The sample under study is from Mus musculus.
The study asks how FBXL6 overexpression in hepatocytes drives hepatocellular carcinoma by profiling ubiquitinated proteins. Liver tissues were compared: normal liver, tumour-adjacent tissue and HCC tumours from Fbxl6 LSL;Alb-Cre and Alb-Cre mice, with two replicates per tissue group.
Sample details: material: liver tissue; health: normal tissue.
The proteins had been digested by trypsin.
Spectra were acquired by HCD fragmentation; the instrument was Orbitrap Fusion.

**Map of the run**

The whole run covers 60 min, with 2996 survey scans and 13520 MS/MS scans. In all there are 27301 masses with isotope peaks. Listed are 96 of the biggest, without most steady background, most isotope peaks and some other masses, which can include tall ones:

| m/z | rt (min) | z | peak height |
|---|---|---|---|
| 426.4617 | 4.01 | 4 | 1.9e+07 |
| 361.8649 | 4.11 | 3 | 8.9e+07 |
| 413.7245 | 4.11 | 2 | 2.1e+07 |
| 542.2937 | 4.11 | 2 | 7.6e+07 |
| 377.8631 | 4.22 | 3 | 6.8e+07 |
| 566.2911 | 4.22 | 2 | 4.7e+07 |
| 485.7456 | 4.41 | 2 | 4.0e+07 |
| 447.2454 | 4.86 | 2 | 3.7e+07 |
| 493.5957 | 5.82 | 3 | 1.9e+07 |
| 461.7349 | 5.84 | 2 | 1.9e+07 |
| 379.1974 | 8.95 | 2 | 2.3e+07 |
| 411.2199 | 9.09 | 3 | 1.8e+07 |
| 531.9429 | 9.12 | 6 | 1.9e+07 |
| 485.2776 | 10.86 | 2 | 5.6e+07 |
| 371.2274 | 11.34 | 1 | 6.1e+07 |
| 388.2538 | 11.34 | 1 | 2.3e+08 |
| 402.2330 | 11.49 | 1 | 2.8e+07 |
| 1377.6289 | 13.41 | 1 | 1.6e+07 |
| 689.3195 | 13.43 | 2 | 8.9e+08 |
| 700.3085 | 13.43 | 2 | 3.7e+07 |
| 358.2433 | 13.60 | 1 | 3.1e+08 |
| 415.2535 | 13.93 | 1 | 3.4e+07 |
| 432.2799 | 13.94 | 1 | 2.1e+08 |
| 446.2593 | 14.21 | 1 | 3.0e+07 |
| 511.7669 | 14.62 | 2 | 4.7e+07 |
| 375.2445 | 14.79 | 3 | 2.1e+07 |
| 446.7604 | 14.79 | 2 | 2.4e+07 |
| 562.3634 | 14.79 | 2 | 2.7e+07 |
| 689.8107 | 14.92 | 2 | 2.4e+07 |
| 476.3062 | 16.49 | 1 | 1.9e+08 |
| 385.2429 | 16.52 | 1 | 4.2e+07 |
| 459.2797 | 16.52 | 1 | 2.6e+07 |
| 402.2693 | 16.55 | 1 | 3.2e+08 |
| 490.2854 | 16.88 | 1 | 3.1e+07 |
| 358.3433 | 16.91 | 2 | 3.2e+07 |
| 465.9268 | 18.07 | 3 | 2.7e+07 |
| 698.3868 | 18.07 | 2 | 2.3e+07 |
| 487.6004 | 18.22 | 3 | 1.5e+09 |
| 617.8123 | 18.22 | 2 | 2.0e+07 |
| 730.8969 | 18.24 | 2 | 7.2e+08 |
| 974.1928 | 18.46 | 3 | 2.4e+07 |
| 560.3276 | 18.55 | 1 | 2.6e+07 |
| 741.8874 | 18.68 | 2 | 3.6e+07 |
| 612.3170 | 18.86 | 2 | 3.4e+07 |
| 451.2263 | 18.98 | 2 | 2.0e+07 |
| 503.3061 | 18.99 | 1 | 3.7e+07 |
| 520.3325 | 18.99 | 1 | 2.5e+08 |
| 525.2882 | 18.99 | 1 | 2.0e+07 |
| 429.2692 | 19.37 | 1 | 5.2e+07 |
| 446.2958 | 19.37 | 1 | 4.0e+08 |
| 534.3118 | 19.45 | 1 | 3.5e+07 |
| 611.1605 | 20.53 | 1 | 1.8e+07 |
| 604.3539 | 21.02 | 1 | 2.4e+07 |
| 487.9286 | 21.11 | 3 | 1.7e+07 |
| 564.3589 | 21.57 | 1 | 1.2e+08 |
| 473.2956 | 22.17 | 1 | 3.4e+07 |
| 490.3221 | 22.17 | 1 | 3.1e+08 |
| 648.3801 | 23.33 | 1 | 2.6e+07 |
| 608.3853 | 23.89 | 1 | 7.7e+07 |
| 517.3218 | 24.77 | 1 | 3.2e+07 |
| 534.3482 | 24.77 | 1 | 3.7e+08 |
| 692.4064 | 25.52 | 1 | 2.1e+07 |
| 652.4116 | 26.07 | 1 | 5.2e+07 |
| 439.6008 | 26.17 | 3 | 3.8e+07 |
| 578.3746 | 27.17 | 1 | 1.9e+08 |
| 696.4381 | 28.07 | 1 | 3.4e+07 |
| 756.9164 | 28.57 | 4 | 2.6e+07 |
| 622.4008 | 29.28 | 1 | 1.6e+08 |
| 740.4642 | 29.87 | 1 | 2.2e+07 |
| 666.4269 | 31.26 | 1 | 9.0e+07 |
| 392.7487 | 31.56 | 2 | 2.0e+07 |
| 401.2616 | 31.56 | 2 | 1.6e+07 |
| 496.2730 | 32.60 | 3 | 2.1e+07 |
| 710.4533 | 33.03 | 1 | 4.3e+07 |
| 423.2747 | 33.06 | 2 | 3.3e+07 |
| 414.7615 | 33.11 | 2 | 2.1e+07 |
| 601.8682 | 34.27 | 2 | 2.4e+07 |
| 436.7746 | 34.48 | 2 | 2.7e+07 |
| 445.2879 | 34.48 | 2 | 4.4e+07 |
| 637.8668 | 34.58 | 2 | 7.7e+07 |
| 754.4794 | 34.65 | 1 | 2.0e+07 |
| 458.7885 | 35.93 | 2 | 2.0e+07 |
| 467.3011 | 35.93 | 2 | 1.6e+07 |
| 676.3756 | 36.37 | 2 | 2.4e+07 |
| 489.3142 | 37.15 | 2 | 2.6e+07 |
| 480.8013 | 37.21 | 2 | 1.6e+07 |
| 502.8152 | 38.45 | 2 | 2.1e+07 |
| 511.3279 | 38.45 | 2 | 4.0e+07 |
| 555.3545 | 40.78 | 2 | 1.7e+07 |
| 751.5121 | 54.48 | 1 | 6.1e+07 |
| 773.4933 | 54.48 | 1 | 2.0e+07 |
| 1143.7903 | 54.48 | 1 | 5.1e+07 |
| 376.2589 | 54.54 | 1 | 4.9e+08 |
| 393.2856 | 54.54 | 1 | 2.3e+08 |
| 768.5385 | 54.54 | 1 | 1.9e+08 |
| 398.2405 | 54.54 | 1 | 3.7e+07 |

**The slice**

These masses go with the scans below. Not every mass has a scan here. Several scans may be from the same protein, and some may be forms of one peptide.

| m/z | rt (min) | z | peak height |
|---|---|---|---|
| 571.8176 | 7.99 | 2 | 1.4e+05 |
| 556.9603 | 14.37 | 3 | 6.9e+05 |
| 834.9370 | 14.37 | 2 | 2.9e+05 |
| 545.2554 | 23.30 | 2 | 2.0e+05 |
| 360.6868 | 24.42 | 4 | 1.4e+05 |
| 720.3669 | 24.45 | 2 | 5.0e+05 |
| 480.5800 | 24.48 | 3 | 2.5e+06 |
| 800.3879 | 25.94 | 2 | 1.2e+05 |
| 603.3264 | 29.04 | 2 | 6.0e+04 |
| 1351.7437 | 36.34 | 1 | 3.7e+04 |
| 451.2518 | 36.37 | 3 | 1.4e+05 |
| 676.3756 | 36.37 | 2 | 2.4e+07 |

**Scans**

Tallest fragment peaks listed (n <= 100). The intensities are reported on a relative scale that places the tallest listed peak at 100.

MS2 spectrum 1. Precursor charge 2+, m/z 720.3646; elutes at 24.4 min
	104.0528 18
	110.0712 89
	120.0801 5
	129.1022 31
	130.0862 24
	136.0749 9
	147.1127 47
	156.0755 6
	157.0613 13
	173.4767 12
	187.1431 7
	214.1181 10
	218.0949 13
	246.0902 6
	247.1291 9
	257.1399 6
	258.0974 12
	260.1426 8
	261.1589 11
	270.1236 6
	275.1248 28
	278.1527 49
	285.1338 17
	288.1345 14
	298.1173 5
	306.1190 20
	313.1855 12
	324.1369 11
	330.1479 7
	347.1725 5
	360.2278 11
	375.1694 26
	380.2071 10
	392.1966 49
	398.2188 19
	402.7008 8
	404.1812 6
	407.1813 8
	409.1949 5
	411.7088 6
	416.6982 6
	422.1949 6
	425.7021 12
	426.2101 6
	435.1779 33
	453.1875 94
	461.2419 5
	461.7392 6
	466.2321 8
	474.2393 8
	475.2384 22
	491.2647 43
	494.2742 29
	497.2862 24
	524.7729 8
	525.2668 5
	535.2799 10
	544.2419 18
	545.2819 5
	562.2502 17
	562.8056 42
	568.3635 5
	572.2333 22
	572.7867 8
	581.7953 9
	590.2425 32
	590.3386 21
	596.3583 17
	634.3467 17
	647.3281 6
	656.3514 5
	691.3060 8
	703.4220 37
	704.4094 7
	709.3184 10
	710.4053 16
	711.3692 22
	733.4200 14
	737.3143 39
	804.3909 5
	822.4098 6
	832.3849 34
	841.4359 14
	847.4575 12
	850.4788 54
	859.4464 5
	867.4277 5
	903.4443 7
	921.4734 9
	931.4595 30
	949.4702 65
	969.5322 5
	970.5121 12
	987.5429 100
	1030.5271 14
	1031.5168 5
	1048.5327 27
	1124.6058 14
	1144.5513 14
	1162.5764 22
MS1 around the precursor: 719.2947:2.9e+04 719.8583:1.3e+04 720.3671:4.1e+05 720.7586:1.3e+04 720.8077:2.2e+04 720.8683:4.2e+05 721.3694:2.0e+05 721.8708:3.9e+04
Top candidate: EWHHFLVVNMK (near certain, 99%)
Marked peaks:
Imm-M 104.0528
Imm-H 110.0712
Imm-F 120.0801
y1-H2O 129.1022
y1-NH3 130.0862
y1 147.1127
internal-VN 214.1181
internal-NM-CO 218.0949
internal-NM 246.0902
internal-HH-CO 247.1291
internal-HF-CO 257.1399
y2-H2O 260.1426
internal-FL 261.1589
internal-HH 275.1248
y2 278.1527
internal-HF 285.1338
a2 288.1345
b2-H2O 298.1173
internal-VVN 313.1855
internal-FLV 360.2278
y3-NH3 375.1694
y3 392.1966
internal-HFL 398.2188
b6-H2O++ 416.6982
internal-HHF 422.1949
b6++ 425.7021
b3-H2O 435.1779
b3 453.1875
b7-H2O++ 466.2321
y4-NH3 474.2393
b7++ 475.2384
y4 491.2647
y8++ 494.2742
internal-HFLV 497.2862
b8++ 524.7729
internal-HHFL 535.2799
a4 562.2502
y9++ 562.8056
b4-H2O 572.2333
b9-H2O++ 572.7867
b9++ 581.7953
b4 590.2425
y5 590.3386
y10-NH3++ 647.3281
y6 703.4220
a5 709.3184
prec-H2O++ 711.3692
b5 737.3143
b6-H2O 832.3849
y7 850.4788
a7 921.4734
b7-H2O 931.4595
b7 949.4702
y8-NH3 970.5121
y8 987.5429
b8-H2O 1030.5271
b8 1048.5327
y9 1124.6058
b9-H2O 1144.5513
b9 1162.5764

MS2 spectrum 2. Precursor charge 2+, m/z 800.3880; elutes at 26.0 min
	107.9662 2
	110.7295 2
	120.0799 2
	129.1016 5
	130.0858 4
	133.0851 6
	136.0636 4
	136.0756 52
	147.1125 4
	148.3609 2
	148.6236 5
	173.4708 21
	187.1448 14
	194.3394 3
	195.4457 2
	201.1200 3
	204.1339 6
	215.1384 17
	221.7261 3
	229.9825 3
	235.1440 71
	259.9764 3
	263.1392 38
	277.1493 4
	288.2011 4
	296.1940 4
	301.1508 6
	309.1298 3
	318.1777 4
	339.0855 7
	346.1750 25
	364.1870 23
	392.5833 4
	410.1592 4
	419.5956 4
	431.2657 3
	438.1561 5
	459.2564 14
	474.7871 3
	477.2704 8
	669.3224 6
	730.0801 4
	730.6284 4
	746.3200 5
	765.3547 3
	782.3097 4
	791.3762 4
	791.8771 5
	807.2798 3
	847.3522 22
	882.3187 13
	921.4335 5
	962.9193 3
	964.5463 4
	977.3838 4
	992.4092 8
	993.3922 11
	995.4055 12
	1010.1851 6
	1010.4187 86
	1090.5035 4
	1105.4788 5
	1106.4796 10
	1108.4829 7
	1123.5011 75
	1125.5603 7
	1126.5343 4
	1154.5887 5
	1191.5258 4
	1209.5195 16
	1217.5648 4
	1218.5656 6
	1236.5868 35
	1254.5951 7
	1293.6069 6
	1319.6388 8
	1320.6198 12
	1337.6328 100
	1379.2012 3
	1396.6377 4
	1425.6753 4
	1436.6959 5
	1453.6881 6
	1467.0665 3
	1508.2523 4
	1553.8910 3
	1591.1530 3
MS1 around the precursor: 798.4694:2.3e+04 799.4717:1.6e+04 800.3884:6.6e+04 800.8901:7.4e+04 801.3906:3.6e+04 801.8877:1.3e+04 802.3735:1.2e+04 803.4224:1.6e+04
Top candidate: YVTLIYTNYENGK with a sodium ion in place of a proton (+21.982 Da) (unlocalised) (very likely, 90%)
Marked peaks:
y1-H2O 129.1016
y1-NH3 130.0858
Imm-Y 136.0756
y1 147.1125
internal-TL-CO 187.1448
y2 204.1339
internal-TL 215.1384
a2 235.1440
b2 263.1392
y3-NH3 301.1508
y3 318.1777
b3-H2O 346.1750
b3 364.1870
b4-H2O 459.2564
b4 477.2704
y11++ 669.3224
prec-H2O++ 791.3762
prec-NH3++ 791.8771
y7 847.3522
y8-H2O 992.4092
y8-NH3 993.3922
y8 1010.4187
y9-NH3 1106.4796
y9 1123.5011
y10-H2O 1218.5656
y10 1236.5868
y11-NH3 1320.6198
y11 1337.6328
b11 1396.6377
y12 1436.6959

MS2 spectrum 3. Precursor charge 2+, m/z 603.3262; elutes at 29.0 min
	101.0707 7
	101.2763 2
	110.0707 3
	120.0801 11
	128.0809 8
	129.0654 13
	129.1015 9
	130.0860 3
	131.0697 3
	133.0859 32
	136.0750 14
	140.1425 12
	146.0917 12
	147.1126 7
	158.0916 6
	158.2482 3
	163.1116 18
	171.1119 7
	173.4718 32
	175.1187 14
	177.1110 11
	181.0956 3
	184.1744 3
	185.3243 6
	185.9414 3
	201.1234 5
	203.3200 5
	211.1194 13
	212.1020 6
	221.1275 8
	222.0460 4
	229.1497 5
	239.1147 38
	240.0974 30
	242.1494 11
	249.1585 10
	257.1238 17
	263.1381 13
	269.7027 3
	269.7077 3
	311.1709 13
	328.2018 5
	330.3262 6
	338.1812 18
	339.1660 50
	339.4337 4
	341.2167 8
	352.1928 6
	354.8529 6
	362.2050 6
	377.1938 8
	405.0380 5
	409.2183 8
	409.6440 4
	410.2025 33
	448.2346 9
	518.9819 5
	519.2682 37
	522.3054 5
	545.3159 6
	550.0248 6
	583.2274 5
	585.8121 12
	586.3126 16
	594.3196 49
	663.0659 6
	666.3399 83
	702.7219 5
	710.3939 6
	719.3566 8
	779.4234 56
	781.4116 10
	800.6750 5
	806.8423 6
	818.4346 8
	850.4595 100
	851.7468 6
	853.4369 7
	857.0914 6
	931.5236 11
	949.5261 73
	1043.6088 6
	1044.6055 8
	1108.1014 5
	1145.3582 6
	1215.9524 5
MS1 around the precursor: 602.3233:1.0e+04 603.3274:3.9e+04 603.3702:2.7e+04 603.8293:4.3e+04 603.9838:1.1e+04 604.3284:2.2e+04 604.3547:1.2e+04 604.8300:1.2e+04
Top candidate: QQVALFAAAMR (near certain, 99%)
Marked peaks:
a1 101.0707
Imm-F 120.0801
y1-NH3 158.0916
internal-VA 171.1119
y1 175.1187
b2-H2O 239.1147
b2-NH3 240.0974
b2 257.1238
a3 328.2018
b3-H2O 338.1812
b3-NH3 339.1660
y3 377.1938
b4-H2O 409.2183
b4-NH3 410.2025
y4 448.2346
y5 519.2682
b5-H2O 522.3054
prec-H2O++ 594.3196
y6 666.3399
y7 779.4234
y8 850.4595
y9 949.5261

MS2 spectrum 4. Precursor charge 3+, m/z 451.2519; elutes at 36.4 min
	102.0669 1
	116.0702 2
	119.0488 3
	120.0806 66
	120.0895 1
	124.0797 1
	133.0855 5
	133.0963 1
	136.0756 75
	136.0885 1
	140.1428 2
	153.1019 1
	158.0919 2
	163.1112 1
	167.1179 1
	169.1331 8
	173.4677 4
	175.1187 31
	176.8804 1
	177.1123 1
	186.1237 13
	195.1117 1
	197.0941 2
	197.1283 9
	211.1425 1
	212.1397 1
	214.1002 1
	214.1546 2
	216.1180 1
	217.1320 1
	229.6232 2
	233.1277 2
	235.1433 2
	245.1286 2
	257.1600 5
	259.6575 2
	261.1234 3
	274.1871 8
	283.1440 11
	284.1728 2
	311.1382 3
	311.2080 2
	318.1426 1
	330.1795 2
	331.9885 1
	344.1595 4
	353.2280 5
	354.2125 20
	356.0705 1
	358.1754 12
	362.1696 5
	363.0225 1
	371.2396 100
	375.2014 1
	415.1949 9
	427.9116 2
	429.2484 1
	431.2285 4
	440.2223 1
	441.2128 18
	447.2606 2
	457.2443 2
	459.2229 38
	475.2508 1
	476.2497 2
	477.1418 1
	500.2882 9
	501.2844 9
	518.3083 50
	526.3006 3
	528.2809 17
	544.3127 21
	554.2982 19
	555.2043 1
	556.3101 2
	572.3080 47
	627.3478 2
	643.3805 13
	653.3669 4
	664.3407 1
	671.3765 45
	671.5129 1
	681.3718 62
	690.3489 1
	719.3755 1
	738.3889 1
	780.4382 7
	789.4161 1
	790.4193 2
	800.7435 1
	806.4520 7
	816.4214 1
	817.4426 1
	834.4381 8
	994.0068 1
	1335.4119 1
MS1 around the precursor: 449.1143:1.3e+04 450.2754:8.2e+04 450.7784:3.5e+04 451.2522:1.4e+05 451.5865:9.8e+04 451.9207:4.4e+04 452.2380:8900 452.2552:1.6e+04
Top candidate: PPYTIVYFPVR (near certain, 99%)
Marked peaks:
Imm-F 120.0806
Imm-Y 136.0756
y1-NH3 158.0919
a2 167.1179
internal-PV-CO 169.1331
y1 175.1187
y3++ 186.1237
b2 195.1117
internal-PV 197.1283
internal-FP-CO 217.1320
internal-PY-CO 233.1277
internal-FP 245.1286
y2-NH3 257.1600
y4++ 259.6575
internal-PY 261.1234
y2 274.1871
internal-YF-CO 283.1440
internal-YF 311.1382
a3 330.1795
internal-PYT-H2O 344.1595
y3-H2O 353.2280
y3-NH3 354.2125
b3 358.1754
internal-PYT 362.1696
y3 371.2396
a4 431.2285
b4-H2O 441.2128
y7++ 447.2606
b4 459.2229
internal-PYTI 475.2508
y4-NH3 501.2844
y4 518.3083
a5 544.3127
b5-H2O 554.2982
b5 572.3080
a6 643.3805
b6-H2O 653.3669
y5-NH3 664.3407
b6 671.3765
y5 681.3718
y6 780.4382
b7-H2O 816.4214
b7 834.4381

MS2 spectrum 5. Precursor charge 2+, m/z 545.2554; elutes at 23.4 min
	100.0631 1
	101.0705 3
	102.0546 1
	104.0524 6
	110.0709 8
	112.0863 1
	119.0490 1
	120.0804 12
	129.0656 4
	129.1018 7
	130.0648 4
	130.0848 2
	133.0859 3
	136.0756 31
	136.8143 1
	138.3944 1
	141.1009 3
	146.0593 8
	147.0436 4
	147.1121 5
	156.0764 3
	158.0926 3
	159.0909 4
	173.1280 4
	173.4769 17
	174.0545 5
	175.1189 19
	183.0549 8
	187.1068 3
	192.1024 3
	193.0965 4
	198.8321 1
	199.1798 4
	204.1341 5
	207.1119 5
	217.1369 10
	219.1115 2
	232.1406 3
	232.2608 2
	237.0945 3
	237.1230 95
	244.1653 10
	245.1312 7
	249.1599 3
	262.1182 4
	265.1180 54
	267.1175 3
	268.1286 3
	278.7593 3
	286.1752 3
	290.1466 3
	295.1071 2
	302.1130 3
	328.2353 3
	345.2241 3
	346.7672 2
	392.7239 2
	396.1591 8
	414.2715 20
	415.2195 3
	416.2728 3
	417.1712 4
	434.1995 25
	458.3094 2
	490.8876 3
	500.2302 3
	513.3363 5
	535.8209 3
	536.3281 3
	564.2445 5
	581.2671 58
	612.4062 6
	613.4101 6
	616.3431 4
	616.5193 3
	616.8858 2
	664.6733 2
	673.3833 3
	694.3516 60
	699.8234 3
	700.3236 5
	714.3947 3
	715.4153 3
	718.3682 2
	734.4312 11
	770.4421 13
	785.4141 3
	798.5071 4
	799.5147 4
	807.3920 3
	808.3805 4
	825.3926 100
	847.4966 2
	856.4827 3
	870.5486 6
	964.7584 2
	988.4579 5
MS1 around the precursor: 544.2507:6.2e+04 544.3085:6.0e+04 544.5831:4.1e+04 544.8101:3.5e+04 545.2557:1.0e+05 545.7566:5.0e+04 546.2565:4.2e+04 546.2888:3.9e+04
Top candidate: TYMLFGSDR (near certain, 99%)
Marked peaks:
Imm-M 104.0524
Imm-R-NH3 112.0863
Imm-F 120.0804
Imm-Y 136.0756
y1-NH3 158.0926
y1 175.1189
internal-ML-CO 217.1369
a2 237.1230
internal-ML 245.1312
b2 265.1180
y2 290.1466
b3 396.1591
y4-NH3 417.1712
y4 434.1995
y5-NH3 564.2445
y5 581.2671
y6 694.3516
y7 825.3926
y8 988.4579

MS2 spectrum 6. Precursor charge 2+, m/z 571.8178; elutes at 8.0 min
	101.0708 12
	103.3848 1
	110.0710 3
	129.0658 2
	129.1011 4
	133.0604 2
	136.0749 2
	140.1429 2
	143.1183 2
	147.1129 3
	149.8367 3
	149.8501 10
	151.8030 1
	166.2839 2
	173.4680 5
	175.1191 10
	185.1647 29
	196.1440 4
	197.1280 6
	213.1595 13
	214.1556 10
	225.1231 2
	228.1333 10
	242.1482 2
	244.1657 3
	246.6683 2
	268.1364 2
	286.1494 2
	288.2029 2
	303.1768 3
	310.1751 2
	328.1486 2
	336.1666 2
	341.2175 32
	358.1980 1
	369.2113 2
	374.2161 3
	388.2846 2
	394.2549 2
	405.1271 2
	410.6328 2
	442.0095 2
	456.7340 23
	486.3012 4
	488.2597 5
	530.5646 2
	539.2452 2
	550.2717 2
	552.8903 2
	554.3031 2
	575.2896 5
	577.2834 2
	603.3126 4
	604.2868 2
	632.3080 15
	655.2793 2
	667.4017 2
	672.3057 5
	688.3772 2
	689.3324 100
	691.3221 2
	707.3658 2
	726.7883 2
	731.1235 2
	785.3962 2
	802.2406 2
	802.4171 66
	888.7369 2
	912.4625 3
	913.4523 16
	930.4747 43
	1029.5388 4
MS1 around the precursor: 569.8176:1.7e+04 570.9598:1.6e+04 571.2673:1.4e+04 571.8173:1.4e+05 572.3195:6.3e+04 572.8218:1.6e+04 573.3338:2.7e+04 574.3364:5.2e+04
Top candidate: IVQIGGSNAQR (near certain, 99%)
Marked peaks:
Imm-Q 101.0708
y1 175.1191
a2 185.1647
b2 213.1595
internal-QI-CO 214.1556
internal-VQ 228.1333
internal-QI 242.1482
y2-NH3 286.1494
y2 303.1768
y7-H2O++ 336.1666
b3 341.2175
y3 374.2161
y9-H2O++ 456.7340
y4 488.2597
y5 575.2896
y6 632.3080
y7-NH3 672.3057
y7 689.3324
y8-NH3 785.3962
y8 802.4171
y9-H2O 912.4625
y9-NH3 913.4523
y9 930.4747
y10 1029.5388

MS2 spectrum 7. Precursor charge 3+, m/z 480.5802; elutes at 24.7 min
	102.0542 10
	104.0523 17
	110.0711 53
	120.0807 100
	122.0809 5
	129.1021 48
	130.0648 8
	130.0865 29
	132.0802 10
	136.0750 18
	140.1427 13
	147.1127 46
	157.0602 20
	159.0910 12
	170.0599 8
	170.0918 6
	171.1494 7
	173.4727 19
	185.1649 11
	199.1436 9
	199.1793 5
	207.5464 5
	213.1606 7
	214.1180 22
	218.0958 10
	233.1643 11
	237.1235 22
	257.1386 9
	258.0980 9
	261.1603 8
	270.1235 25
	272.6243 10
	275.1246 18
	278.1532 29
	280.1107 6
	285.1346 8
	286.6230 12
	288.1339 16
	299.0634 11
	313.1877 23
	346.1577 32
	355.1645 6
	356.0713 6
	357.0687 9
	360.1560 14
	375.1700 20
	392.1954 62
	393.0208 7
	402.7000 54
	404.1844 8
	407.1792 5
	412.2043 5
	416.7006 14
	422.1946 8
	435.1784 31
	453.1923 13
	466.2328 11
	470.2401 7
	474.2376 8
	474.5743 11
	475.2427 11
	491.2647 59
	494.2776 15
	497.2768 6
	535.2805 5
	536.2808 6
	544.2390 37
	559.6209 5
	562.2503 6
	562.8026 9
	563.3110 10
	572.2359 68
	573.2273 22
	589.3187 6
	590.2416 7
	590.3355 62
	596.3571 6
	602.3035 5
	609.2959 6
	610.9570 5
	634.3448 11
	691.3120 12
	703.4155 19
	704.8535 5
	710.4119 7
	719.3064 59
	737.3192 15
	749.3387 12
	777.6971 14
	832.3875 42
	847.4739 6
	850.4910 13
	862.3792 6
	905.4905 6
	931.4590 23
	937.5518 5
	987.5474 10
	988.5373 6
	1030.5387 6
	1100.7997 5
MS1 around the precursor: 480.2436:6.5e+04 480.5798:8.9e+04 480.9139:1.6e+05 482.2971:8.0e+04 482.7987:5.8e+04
Same neutral mass as scan 1, at another charge and at about the same time. Recurring here: scan 1's y3, y4, y5, y6, y7, y8, y8++ and y9++.
Top candidate: EWHHFLVVNMK (near certain, 99%)
Marked peaks:
a1 102.0542
Imm-M 104.0523
Imm-H 110.0711
Imm-F 120.0807
y1-H2O 129.1021
y1-NH3 130.0865
y1 147.1127
Imm-W 159.0910
internal-VV-CO 171.1494
internal-LV-CO 185.1649
internal-VV 199.1436
internal-LV 213.1606
internal-VN 214.1180
b3-H2O++ 218.0958
internal-FL-CO 233.1643
internal-HF-CO 257.1386
internal-FL 261.1603
internal-HH 275.1246
y2 278.1532
internal-HF 285.1346
b4-H2O++ 286.6230
a2 288.1339
internal-VVN 313.1877
b5-H2O++ 360.1560
y3-NH3 375.1700
y3 392.1954
b6-H2O++ 416.7006
internal-HHF 422.1946
b3-H2O 435.1784
b3 453.1923
b7-H2O++ 466.2328
y4-NH3 474.2376
prec-H2O+++ 474.5743
b7++ 475.2427
y4 491.2647
y8++ 494.2776
internal-HHFL 535.2805
a4 562.2503
y9++ 562.8026
b4-H2O 572.2359
b4 590.2416
y5 590.3355
y6 703.4155
b5-H2O 719.3064
b5 737.3192
b6-H2O 832.3875
y7 850.4910
b7-H2O 931.4590
y8 987.5474
b8-H2O 1030.5387

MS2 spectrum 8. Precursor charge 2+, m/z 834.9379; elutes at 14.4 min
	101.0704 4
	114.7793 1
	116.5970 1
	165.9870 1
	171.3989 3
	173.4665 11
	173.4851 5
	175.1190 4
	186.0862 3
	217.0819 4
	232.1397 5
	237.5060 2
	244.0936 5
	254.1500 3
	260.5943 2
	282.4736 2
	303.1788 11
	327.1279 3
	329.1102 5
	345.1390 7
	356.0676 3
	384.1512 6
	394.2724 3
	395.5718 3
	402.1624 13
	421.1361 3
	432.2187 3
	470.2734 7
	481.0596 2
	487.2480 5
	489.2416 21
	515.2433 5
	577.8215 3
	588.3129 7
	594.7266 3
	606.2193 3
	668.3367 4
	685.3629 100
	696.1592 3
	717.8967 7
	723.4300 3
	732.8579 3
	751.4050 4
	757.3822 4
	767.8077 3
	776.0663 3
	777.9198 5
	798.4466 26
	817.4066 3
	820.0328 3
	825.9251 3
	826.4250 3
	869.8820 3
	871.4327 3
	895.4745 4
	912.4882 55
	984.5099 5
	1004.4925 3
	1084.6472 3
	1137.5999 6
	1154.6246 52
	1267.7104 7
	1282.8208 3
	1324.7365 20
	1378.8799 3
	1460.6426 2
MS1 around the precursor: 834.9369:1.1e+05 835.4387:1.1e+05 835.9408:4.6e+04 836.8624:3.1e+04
Top candidate: TDQGIK(+114.04)NLPVGEAGR (near certain, 99%)
Marked peaks:
Imm-Q 101.0704
y1 175.1190
internal-QG 186.0862
b2 217.0819
y2 232.1397
internal-DQ 244.0936
internal-PVG 254.1500
y3 303.1788
b3-H2O 327.1279
b3 345.1390
b4-H2O 384.1512
b4 402.1624
y4 432.2187
internal-IK(+114.04)N 470.2734
a5 487.2480
y5 489.2416
b5 515.2433
y10++ 577.8215
y6 588.3129
y7-NH3 668.3367
y7 685.3629
y13-H2O++ 717.8967
b6 757.3822
y8 798.4466
prec-H2O++ 825.9251
prec-NH3++ 826.4250
b7 871.4327
y9-NH3 895.4745
y9 912.4882
b8 984.5099
y10-NH3 1137.5999
y10 1154.6246
y11 1267.7104
y12 1324.7365

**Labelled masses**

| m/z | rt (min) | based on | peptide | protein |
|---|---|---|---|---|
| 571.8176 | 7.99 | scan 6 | IVQIGGSNAQR | Ttc38 |
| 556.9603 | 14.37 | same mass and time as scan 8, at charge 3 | TDQGIK(+114.04)NLPVGEAGR | Cat |
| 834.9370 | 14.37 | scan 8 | TDQGIK(+114.04)NLPVGEAGR | Cat |
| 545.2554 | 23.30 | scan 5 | TYMLFGSDR | Gstk1 |
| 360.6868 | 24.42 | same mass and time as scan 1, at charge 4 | EWHHFLVVNMK | Pebp1 (or a close relative) |
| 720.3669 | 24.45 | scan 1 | EWHHFLVVNMK | Pebp1 (or a close relative) |
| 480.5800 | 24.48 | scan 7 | EWHHFLVVNMK | Pebp1 (or a close relative) |
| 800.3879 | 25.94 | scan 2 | YVTLIYTNYENGK plus a sodium ion in place of a proton (+21.982 Da), site not determined | Gstp1 |
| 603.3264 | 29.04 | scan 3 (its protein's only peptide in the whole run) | QQVALFAAAMR | Aacs (rests on one peptide) |
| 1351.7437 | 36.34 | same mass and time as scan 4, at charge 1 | PPYTIVYFPVR | Gstp1 |
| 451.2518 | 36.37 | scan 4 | PPYTIVYFPVR | Gstp1 |
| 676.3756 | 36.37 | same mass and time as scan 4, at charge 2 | PPYTIVYFPVR | Gstp1 |

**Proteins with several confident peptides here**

- Scans 2 and 4: 2 peptides of Glutathione S-transferase P 1 (Gstp1, P19157). These scans cover residues 2-12 and 104-116 of its 210 residues.